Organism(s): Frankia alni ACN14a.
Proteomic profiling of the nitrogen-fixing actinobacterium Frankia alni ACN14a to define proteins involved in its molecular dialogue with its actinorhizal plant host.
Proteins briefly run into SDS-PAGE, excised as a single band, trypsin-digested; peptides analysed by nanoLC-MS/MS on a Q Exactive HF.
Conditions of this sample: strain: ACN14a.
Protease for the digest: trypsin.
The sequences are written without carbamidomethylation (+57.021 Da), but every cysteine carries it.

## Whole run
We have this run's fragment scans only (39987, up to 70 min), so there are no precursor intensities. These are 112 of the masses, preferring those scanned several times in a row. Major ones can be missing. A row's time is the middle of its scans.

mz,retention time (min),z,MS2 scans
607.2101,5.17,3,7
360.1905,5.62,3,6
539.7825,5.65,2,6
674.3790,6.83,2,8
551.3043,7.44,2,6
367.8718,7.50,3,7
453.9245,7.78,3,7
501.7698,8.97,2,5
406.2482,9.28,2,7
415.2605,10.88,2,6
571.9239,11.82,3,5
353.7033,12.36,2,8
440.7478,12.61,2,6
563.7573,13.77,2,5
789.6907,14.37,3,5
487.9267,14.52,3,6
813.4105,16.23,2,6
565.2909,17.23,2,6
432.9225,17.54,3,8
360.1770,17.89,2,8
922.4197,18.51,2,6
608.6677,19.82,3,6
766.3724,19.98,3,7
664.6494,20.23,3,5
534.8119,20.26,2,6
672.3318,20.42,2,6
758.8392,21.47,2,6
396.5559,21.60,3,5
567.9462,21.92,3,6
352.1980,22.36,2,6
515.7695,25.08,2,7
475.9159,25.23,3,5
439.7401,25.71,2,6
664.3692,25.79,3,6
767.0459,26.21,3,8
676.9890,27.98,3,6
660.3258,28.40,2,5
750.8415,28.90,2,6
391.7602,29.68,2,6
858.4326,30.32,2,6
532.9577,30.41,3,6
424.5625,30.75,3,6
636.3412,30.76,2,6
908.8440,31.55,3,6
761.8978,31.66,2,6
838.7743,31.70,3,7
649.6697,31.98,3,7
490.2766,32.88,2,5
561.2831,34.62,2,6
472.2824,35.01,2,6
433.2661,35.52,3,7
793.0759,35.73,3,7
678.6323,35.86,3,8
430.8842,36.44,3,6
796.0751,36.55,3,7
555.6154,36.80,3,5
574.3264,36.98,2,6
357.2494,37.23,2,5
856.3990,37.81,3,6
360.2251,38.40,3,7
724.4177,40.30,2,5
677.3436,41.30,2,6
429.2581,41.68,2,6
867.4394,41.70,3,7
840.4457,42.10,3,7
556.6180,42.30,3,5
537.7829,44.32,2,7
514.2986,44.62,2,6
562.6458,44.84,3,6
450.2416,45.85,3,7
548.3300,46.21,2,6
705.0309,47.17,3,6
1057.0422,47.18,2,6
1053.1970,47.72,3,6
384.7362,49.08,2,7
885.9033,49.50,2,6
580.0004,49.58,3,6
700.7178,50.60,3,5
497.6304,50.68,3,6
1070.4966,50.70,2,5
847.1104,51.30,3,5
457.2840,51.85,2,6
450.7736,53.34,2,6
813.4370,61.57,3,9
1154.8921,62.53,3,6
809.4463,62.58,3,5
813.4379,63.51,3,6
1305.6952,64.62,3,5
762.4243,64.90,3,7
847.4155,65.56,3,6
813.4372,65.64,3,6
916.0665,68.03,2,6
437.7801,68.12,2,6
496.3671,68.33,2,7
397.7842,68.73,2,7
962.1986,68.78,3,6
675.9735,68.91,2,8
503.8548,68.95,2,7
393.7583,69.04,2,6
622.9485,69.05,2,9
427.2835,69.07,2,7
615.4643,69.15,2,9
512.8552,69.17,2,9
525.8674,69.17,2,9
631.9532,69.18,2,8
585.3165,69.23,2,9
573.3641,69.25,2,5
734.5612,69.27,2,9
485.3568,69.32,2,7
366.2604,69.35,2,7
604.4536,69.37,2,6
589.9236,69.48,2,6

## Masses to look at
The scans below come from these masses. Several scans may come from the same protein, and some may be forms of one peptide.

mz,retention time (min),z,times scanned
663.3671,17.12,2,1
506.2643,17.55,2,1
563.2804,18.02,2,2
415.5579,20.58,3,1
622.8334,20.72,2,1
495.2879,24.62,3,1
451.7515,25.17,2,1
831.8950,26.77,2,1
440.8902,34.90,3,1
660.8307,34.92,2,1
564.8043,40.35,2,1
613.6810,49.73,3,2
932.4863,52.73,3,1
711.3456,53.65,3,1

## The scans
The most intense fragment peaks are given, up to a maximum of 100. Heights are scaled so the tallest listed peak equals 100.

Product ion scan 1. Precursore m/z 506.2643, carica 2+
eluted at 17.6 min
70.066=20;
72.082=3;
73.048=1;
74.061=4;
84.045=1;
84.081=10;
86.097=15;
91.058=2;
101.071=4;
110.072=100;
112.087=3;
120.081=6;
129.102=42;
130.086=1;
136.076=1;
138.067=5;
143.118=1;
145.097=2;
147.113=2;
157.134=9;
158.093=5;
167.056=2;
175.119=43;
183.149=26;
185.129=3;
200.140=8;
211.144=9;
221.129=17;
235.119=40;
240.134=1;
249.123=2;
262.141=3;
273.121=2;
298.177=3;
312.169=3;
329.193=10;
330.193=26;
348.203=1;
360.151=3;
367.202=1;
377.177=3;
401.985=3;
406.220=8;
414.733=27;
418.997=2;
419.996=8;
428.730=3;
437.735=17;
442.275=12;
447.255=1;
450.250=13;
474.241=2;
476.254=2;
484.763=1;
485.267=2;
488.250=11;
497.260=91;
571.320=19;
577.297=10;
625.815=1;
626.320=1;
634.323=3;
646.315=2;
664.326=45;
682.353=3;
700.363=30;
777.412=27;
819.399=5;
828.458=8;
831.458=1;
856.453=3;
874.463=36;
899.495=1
Candidate: HPLSSLSDR, 99%
Peak identities: imm. P 70.07; imm. L/I 86.10; imm. H 110.07; imm. R-NH3 112.09; y1-NH3 158.09; y1 175.12; internal PL-CO 183.15; internal PL 211.14; b2 235.12; y2-NH3 273.12; internal PLS 298.18; b3-H2O 330.19; b3 348.20; y3-NH3 360.15; y3 377.18; y8-H2O++ 428.73; y8++ 437.74; precursor-H2O++ 497.26; y5 577.30; y6-H2O 646.32; y6 664.33; y7 777.41; b8-H2O 819.40; y8-H2O 856.45; y8 874.46
Another precursor seems to contribute: LAKEELPGR/2 at m/z 506.79, with b2 185.13; y3 329.19; y4 442.28; y5 571.32; y6 700.36; y7 828.46; y8 899.50

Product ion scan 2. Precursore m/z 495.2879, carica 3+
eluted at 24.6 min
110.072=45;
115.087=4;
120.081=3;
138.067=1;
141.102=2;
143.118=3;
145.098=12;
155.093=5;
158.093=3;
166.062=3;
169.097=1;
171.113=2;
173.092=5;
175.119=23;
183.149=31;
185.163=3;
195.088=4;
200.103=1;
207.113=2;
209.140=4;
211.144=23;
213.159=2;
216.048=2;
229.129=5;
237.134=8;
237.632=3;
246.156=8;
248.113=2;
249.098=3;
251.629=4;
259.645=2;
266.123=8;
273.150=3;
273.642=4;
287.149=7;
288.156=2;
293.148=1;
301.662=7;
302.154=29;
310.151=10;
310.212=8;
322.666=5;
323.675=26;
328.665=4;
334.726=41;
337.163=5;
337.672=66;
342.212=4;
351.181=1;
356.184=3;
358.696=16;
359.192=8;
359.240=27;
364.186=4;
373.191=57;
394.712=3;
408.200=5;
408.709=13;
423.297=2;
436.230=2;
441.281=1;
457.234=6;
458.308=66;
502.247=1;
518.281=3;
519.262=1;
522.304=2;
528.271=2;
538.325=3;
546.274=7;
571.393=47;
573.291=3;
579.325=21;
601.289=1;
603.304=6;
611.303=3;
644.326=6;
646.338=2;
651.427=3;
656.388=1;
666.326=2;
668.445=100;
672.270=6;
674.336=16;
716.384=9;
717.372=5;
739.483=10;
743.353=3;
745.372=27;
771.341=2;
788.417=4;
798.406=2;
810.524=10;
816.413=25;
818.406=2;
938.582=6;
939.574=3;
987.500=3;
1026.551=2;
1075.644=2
Candidate: TAHVHGAAAPLVLAR, 99%
Peak identities: imm. H 110.07; internal AP-CO 141.10; a2 145.10; y1-NH3 158.09; internal AP 169.10; b2 173.09; y1 175.12; internal PL-CO 183.15; internal LV-CO 185.16; internal HG 195.09; internal GAA 200.10; internal HV-CO 209.14; internal PL 211.14; internal LV 213.16; y2-NH3 229.13; internal HV 237.13; y2 246.16; internal HGA 266.12; b5++ 273.64; b6-H2O++ 293.15; b6++ 302.15; b3 310.15; internal PLV 310.21; b7-H2O++ 328.67; y6++ 334.73; internal HGAA 337.16; b7++ 337.67; y3-NH3 342.21; y3 359.24; b8-H2O++ 364.19; b8++ 373.19; b9++ 408.71; internal PLVL 423.30; y9++ 441.28; b10++ 457.23; y4 458.31; a5 518.28; b5-H2O 528.27; y11++ 538.33; b5 546.27; y5 571.39; b6 603.30; a7 646.34; y6-NH3 651.43; y13++ 656.39; y6 668.45; b7 674.34; y7 739.48; b8 745.37; a9 788.42; b9-H2O 798.41; y8 810.52; b9 816.41; y10 938.58; b11 1026.55; y11 1075.64

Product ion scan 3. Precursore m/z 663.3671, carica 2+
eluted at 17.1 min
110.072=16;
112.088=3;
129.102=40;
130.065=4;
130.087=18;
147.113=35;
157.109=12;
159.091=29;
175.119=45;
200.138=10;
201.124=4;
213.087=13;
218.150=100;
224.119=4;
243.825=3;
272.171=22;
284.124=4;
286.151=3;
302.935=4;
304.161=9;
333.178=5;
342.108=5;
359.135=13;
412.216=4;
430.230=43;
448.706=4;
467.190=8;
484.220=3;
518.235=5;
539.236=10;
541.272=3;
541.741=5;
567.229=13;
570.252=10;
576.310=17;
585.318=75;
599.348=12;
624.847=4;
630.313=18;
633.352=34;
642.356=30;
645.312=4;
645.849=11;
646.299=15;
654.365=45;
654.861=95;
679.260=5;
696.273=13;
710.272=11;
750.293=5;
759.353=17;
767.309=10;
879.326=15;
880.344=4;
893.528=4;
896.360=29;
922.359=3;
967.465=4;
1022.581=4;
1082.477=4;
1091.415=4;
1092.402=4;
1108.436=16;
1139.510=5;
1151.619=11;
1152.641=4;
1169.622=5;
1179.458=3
Candidate: RELGALPREER, 95%
Peak identities: imm. R-NH3 112.09; y1-H2O 157.11; y1 175.12; b2 286.15; y2 304.16; b10++ 576.31; y10++ 585.32; precursor-H2O++ 654.37; precursor-NH3++ 654.86; b8 893.53; b9 1022.58; b10 1151.62; y10 1169.62
Another precursor seems to contribute: WGDAHEAEPDAK/2 at m/z 663.29, with y1 147.11; y2 218.15; y3 333.18; b3 359.14; y4 430.23; b5 567.23; y6 630.31; b6 696.27; y7 759.35; b7 767.31; y10 1082.48; b10 1108.44

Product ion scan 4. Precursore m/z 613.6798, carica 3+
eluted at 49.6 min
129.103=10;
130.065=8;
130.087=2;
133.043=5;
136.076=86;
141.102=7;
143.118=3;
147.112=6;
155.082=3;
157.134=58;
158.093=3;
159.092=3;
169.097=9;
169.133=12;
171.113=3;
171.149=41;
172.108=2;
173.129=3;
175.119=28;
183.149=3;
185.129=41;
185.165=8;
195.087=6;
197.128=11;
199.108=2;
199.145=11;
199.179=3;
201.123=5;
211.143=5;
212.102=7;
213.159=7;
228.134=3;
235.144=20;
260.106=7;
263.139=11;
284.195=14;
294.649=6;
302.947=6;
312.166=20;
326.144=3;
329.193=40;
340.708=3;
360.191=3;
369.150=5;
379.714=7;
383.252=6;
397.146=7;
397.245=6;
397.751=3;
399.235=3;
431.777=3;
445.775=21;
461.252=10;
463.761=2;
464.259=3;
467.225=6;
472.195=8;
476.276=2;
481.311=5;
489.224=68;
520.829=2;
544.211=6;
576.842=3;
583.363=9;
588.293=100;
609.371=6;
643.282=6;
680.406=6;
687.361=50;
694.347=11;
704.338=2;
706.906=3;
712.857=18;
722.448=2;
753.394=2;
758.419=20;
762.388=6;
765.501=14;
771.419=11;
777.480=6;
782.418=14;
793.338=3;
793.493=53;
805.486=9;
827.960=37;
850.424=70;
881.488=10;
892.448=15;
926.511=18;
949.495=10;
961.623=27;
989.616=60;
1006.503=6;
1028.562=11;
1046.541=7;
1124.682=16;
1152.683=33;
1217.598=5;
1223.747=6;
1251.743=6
Candidate: ALLERPLPVYVVCPGR, 99%
Peak identities: imm. C(cam) 133.04; imm. Y 136.08; internal PG 155.08; a2 157.13; y1-NH3 158.09; internal PV-CO 169.13; internal VV-CO 171.15; y1 175.12; internal PL-CO 183.15; b2 185.13; internal PV 197.13; internal VV 199.15; internal PL 211.14; internal VY-CO 235.14; internal VC 260.11; internal VY 263.14; y5++ 294.65; y3-NH3 312.17; y3 329.19; b6++ 340.71; internal PVY 360.19; internal LER 399.24; b8++ 445.78; y4-NH3 472.20; y4 489.22; b10++ 576.84; b5 583.36; y5 588.29; b6 680.41; y6 687.36; a7 765.50; y13++ 771.42; b7 793.49; y14++ 827.96; y7 850.42; y8 949.50; a9 961.62; b9 989.62; y9 1046.54; a10 1124.68; b10 1152.68; a11 1223.75; b11 1251.74

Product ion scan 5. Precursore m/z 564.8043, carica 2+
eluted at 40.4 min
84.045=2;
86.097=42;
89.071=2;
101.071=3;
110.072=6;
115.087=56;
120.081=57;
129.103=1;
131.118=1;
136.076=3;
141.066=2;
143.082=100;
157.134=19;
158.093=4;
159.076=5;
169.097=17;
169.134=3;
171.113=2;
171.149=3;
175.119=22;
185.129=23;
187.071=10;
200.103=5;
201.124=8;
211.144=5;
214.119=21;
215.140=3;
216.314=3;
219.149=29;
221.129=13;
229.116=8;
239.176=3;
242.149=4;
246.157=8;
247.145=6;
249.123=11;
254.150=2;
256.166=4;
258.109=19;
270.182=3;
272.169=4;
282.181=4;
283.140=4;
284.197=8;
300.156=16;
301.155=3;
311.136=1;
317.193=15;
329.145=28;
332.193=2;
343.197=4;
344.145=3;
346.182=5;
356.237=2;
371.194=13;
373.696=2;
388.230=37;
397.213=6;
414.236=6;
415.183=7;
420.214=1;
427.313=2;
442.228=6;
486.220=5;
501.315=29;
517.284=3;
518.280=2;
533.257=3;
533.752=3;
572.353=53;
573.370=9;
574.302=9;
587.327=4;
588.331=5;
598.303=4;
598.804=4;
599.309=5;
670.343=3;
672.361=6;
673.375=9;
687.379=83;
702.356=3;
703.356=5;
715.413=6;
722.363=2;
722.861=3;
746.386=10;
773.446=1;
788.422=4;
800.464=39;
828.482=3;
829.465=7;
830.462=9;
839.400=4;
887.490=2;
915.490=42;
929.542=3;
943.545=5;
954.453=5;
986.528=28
Candidate: AAADLDALAAAR, 99%
Peak identities: imm. L/I 86.10; a2 115.09; b2 143.08; internal AL-CO 157.13; y1-NH3 158.09; internal AD-CO 159.08; y1 175.12; internal AL 185.13; internal AD 187.07; internal DL-CO 201.12; b3 214.12; internal DL 229.12; y2 246.16; internal ALA 256.17; internal AAD 258.11; internal ADL 300.16; b4-H2O 311.14; y3 317.19; b4 329.15; internal DLD 344.15; internal AADL 371.19; y4 388.23; a5 414.24; internal ADLD 415.18; b5 442.23; y5 501.32; y6 572.35; y7 687.38; y8 800.46; y9 915.49; y10 986.53

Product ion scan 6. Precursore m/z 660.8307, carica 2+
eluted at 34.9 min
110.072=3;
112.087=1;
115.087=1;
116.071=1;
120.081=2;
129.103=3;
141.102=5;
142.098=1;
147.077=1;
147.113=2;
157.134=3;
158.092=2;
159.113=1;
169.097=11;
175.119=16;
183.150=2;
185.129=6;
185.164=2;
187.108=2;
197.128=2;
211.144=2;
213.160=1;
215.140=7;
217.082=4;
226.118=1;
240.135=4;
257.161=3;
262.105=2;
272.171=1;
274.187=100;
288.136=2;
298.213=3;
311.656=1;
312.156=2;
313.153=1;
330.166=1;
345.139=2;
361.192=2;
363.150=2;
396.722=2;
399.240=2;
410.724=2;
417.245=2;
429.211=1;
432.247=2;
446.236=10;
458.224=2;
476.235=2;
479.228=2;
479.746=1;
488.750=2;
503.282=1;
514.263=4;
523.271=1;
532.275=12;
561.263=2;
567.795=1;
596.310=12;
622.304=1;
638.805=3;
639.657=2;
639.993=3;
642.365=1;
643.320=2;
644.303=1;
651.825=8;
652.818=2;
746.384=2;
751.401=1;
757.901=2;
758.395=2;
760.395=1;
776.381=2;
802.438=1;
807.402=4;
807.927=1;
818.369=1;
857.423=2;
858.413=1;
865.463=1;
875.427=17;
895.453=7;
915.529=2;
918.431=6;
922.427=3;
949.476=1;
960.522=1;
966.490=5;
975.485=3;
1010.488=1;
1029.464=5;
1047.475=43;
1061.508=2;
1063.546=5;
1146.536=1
Candidate: EIRDFVDGDVR, 99%
Peak identities: imm. R-NH3 112.09; imm. F 120.08; y1-NH3 158.09; y1 175.12; a2 215.14; y2-NH3 257.16; y2 274.19; y4-NH3 429.21; y4 446.24; b4 514.26; y5 561.26; y10++ 596.31; b5-H2O 643.32; b5-NH3 644.30; precursor-H2O++ 651.83; b6 760.40; y7 807.40; b7-H2O 857.42; b7 875.43; y8 922.43; b9-H2O 1029.46; b9 1047.48; y9-NH3 1061.51; b10 1146.54
Another precursor seems to contribute: VSAPAGSSFAEAVK/2 at m/z 660.85, with y1 147.11; b2 187.11; y7 751.40; y9 895.45; y10 966.49; y11 1063.55

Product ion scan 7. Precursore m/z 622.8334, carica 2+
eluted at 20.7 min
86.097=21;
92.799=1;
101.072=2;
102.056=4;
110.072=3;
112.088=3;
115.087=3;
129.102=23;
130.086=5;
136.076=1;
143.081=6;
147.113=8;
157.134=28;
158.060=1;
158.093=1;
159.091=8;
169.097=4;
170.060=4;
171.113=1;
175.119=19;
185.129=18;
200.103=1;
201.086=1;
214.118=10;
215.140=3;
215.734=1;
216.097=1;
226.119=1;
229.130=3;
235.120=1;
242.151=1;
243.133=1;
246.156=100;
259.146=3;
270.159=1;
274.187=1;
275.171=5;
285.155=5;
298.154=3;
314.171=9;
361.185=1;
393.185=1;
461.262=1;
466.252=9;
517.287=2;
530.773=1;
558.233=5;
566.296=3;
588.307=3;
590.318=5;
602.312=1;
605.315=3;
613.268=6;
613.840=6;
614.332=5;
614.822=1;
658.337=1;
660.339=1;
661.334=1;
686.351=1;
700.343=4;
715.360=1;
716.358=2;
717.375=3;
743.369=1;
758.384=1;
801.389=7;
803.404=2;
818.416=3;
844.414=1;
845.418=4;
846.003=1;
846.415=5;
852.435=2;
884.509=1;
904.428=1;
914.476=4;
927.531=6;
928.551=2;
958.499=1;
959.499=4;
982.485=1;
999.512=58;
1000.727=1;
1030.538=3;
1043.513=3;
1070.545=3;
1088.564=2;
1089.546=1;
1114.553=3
Candidate: LAELTAERDAR, 99%
Peak identities: imm. L/I 86.10; imm. E 102.06; imm. R-NH3 112.09; a2 157.13; y1-NH3 158.09; y1 175.12; b2 185.13; internal AE 201.09; internal LT 215.14; y2-NH3 229.13; internal EL 243.13; y2 246.16; b3 314.17; y3 361.19; y8++ 466.25; y4 517.29; y9++ 530.77; y10++ 566.30; y6-NH3 700.34; y6 717.38; y7-NH3 801.39; y7 818.42; y8-NH3 914.48; b9-NH3 982.49; b9 999.51; y9-NH3 1043.51; b10 1070.55; y10-NH3 1114.55

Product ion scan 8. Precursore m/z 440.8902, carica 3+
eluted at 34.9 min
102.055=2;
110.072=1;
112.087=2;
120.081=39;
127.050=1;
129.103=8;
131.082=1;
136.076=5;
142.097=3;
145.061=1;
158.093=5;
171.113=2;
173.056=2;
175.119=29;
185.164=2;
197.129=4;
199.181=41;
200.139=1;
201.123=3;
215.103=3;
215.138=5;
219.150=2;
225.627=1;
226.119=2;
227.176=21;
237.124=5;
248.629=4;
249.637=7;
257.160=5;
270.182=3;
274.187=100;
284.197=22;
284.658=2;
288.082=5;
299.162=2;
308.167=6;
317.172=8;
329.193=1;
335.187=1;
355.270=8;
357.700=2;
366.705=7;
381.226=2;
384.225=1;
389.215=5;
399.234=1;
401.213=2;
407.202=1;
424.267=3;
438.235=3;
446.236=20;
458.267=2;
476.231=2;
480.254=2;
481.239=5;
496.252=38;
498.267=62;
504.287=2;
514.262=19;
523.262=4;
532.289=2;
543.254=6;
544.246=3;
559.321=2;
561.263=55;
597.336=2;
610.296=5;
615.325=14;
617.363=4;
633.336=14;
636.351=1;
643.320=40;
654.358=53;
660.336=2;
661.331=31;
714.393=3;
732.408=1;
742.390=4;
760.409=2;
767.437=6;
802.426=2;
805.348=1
Same neutral mass as scan 6, at another charge and at about the same time. Shared peaks include that scan's b4, y1, y2, y4 and y5.
Candidate: EIRDFVDGDVR, 99%
Peak identities: a1 102.06; imm. R-NH3 112.09; imm. F 120.08; internal DG-CO 145.06; y1-NH3 158.09; internal DG 173.06; y1 175.12; internal VD 215.10; a2 215.14; b4-H2O++ 248.63; y2-NH3 257.16; y2 274.19; internal DGD 288.08; b3-H2O 381.23; y3 389.22; b3 399.23; y4 446.24; b4-H2O 496.25; b4 514.26; internal IRDF 532.29; y5-H2O 543.25; y5 561.26; a5 633.34; b5-H2O 643.32; y6 660.34; b5 661.33; b6-H2O 742.39
Another precursor seems to contribute: LLGVPPER/2 at m/z 440.77, with b2 227.18; b3 284.20; y3 401.21; y4 498.27; y5 597.34; y6 654.36; y7 767.44

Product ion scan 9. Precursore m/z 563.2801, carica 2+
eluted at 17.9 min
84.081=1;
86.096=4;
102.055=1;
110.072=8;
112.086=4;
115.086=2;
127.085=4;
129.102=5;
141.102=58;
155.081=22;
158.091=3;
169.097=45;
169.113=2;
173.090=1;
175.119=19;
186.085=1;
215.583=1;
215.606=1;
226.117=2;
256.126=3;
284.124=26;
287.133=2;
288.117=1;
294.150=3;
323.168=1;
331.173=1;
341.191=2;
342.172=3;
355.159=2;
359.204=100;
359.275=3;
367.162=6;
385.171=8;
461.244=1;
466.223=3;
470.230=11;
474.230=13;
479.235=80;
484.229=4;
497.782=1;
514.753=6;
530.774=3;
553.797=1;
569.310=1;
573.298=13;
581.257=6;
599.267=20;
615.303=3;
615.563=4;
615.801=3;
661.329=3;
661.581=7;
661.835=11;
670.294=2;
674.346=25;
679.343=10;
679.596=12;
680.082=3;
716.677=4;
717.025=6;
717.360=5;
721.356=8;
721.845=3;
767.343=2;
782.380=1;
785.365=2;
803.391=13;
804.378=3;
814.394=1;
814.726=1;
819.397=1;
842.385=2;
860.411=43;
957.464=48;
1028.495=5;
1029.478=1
Candidate: PAPGETVDPSR, 99%
Peak identities: imm. E 102.06; imm. R-NH3 112.09; internal PG-CO 127.09; a2 141.10; internal PG 155.08; y1-NH3 158.09; b2 169.10; y1 175.12; internal APG 226.12; internal PGE 284.12; internal GET 288.12; b4 323.17; y3-H2O 341.19; internal APGE 355.16; y3 359.20; internal PGET 385.17; y9-H2O++ 470.23; y4 474.23; y9++ 479.24; y10++ 514.75; y5 573.30; internal PGETVD 599.27; y6 674.35; y7 803.39; y8 860.41; y9 957.46; y10 1028.50

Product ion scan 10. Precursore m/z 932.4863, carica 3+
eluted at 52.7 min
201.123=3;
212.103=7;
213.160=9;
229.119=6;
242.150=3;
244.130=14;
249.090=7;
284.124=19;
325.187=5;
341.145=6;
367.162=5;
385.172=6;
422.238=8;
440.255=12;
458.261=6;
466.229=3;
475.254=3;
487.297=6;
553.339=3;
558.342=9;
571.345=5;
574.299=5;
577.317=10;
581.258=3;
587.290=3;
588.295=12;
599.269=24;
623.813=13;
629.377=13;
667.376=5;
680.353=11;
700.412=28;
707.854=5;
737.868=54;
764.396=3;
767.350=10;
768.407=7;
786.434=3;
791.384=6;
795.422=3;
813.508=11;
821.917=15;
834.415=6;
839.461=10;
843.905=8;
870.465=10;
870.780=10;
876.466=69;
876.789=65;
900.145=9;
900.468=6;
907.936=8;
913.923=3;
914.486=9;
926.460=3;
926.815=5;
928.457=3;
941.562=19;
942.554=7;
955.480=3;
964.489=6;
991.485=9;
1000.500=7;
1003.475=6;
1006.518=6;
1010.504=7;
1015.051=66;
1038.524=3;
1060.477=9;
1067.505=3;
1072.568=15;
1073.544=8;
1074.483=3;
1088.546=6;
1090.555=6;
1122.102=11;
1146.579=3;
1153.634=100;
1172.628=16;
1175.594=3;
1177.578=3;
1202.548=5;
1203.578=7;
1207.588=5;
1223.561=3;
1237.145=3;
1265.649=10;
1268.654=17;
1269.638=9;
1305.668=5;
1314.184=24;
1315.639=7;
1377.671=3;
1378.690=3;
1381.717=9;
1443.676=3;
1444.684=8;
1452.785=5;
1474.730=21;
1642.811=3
Candidate: PAPGETVDPSRVHALDPDQLAAAVAAAR, 99%
Peak identities: internal TV 201.12; internal LD 229.12; internal QL 242.15; internal PGE 284.12; internal PDQ 341.15; internal PGET 385.17; y5 487.30; y6 558.34; y12++ 577.32; internal PGETVD 599.27; y7 629.38; y8 700.41; b14++ 707.85; b15++ 764.40; b8 767.35; y16++ 795.42; y9 813.51; b16++ 821.92; y18-NH3++ 914.49; precursor-NH3+++ 926.82; y10 941.56; y20-NH3++ 1006.52; y20++ 1015.05; y21++ 1072.57; y22++ 1122.10; b23-NH3++ 1146.58; y12 1153.63; y23++ 1172.63; y24++ 1237.15; y25++ 1265.65; y13 1268.65; y26-NH3++ 1305.67; y26++ 1314.18; y14 1381.72; y15 1452.79; b16 1642.81

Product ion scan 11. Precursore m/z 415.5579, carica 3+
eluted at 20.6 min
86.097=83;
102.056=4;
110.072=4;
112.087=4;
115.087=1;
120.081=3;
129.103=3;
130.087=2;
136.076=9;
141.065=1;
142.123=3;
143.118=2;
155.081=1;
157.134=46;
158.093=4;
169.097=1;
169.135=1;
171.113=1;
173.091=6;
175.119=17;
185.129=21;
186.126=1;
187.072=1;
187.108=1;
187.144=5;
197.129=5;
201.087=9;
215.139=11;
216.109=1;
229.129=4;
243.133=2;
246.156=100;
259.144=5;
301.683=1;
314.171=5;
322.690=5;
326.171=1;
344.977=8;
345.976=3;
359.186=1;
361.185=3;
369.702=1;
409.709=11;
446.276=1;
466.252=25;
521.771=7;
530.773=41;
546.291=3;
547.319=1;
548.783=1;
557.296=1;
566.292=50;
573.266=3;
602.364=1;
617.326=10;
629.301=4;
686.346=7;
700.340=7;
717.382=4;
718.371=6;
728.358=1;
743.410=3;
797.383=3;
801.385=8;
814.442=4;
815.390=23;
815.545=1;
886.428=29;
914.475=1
The same neutral mass as scan 7, in a different charge state and at about the same time. The peaks in common include scan 7's b2, b3, y1, y2, y3, y8++, y9++ and y10++.
Candidate: LAELTAERDAR, 99%
Peak identities: imm. L/I 86.10; imm. E 102.06; imm. R-NH3 112.09; internal TA-H2O 155.08; a2 157.13; y1-NH3 158.09; internal TA 173.09; y1 175.12; b2 185.13; internal DA 187.07; internal LT-CO 187.14; internal LT-H2O 197.13; internal AE 201.09; internal LT 215.14; y2-NH3 229.13; internal EL 243.13; y2 246.16; y4++ 259.14; b3 314.17; y6++ 359.19; y3 361.19; y7++ 409.71; y8++ 466.25; y9-H2O++ 521.77; y9++ 530.77; y10++ 566.29; y5-NH3 629.30; y6-NH3 700.34; y7-NH3 801.39; y8-NH3 914.48

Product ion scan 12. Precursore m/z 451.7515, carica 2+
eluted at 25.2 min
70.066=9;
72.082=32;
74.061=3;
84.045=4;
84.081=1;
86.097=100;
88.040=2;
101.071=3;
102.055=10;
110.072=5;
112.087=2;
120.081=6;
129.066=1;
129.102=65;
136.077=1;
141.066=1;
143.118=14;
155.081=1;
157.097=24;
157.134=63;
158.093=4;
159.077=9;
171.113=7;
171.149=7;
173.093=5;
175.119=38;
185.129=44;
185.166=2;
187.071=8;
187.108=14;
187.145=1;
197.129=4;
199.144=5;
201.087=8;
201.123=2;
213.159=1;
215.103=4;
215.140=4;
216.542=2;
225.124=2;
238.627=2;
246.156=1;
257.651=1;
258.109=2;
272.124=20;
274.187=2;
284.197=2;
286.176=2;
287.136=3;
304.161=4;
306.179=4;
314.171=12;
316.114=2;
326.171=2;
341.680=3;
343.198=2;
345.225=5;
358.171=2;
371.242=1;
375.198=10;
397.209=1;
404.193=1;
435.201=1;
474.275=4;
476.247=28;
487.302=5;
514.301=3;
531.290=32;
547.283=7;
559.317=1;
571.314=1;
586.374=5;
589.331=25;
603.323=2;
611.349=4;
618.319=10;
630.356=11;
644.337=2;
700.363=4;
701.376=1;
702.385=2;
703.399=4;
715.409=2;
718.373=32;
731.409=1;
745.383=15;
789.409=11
Against scan 11, this peptide measures about 342.16 Da lighter. Recurring here: that scan's b2, b3 and y1. Moved by the same mass, divided by the ion's charge: scan 11's y7++ to 238.63 (y4++ here).
Candidate: LAELTAER, 99%
Peak identities: imm. T 74.06; imm. E-H2O 84.05; imm. L/I 86.10; imm. E 102.06; imm. R-NH3 112.09; internal TA-H2O 155.08; a2 157.13; y1-NH3 158.09; internal TA 173.09; y1 175.12; b2 185.13; internal LT-CO 187.15; internal LT-H2O 197.13; internal AE 201.09; internal LT 215.14; y4++ 238.63; a3 286.18; y2-NH3 287.14; y2 304.16; b3 314.17; y3-NH3 358.17; y3 375.20; y4 476.25; y5 589.33; y6-H2O 700.36; y6 718.37; y7 789.41
Another precursor seems to contribute: GVDVGEAVR/2 at m/z 451.24, with b2 157.10; b3 272.12; y2 274.19; y3 345.23; y5 531.29; y6 630.36; y7 745.38

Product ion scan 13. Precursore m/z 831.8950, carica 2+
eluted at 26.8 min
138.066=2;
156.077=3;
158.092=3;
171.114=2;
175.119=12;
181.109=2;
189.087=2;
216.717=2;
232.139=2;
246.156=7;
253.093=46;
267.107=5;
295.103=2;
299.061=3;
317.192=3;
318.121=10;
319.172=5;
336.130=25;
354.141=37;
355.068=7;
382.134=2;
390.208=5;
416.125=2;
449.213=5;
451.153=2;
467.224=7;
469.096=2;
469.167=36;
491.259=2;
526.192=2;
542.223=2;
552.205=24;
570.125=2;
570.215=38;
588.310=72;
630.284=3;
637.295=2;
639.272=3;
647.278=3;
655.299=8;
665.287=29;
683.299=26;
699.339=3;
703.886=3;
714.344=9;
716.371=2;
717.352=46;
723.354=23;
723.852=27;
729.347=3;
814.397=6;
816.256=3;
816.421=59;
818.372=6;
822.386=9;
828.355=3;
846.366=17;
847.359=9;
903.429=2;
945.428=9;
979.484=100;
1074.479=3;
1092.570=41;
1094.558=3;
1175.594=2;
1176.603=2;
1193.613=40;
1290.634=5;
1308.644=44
Candidate: SEHDTLYVEPTASGR selected as M+1, 99%
Peak identities: y1-NH3 158.09; y1 175.12; a2 189.09; y2 232.14; internal HD 253.09; internal EH 267.11; y3 319.17; b3-H2O 336.13; b3 354.14; internal EHD 382.13; y4 390.21; b4-H2O 451.15; internal HDTL 467.22; b4 469.17; y5 491.26; a5 542.22; b5-H2O 552.21; b5 570.22; y6 588.31; b6-H2O 665.29; b6 683.30; y7-H2O 699.34; y13-H2O++ 714.34; y7 717.35; y13++ 723.35; y13++ isotope 723.85; y8 816.42; a7 818.37; precursor-H2O++ 822.39; b7-H2O 828.36; b7 846.37; b8 945.43; y9 979.48; b9 1074.48; y10 1092.57; y11-H2O 1175.59; y11-H2O isotope 1176.60; y11 1193.61; y12-H2O 1290.63; y12 1308.64

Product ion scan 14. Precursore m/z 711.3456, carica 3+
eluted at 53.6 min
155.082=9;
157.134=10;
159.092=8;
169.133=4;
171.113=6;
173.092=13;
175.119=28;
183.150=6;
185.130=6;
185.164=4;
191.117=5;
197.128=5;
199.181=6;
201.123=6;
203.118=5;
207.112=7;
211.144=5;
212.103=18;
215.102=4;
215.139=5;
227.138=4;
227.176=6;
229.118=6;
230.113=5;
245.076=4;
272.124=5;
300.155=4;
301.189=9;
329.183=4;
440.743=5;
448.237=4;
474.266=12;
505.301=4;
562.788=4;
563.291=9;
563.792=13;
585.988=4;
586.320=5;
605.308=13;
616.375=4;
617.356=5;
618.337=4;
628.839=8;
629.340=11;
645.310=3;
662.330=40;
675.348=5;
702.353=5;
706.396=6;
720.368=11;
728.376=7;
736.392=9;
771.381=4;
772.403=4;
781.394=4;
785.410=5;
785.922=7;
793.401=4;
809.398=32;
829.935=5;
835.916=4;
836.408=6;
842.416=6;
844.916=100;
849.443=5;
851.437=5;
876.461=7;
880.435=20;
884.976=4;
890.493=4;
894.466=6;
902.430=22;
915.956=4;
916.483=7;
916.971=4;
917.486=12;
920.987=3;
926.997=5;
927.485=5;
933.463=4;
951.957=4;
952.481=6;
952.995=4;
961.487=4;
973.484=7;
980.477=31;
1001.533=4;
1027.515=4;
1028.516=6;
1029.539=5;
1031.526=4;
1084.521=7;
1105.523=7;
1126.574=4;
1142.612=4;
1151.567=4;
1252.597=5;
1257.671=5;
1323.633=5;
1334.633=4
Candidate: ATGVDPTRYSGFAFGMGLER, 99%
Peak identities: b2-H2O 155.08; internal GL 171.11; b2 173.09; y1 175.12; b3-H2O 212.10; internal VD 215.10; b3 230.11; internal GVD 272.12; internal GLE 300.16; a4 301.19; b4 329.18; y4 474.27; y5 605.31; y6-NH3 645.31; y6 662.33; y7 809.40; y15-H2O++ 835.92; y15-NH3++ 836.41; y15++ 844.92; y8 880.44; y16++ 902.43; y17++ 951.96; y18++ 980.48; y9 1027.52; y10 1084.52; b11 1105.52; b12 1252.60; b13 1323.63; y12 1334.63

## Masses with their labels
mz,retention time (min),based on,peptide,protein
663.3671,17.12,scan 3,RELGALPREER,pheS
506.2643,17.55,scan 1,HPLSSLSDR,pheS
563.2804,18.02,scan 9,PAPGETVDPSR,pheS
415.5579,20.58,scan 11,LAELTAERDAR,pheS
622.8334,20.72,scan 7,LAELTAERDAR,pheS
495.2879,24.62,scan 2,TAHVHGAAAPLVLAR,pheS
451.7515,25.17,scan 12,LAELTAER,pheS
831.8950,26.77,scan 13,SEHDTLYVEPTASGR selected as M+1,pheS
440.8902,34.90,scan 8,EIRDFVDGDVR,pheS
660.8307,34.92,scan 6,EIRDFVDGDVR,pheS
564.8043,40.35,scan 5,AAADLDALAAAR,pheS
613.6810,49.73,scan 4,ALLERPLPVYVVCPGR,pheS
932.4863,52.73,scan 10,PAPGETVDPSRVHALDPDQLAAAVAAAR,pheS
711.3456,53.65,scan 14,ATGVDPTRYSGFAFGMGLER,pheS

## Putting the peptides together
- Scans 1, 2, 3, 4, 5, 6, 7, 8, 9, 10, 11, 12, 13 and 14: 12 peptides of Phenylalanine--tRNA ligase alpha subunit (pheS, Q0RFA3). These scans cover residues 2-29, 34-71, 93-103, 125-133, 171-185, 198-213, 319-338 and 348-358 of its 367 residues.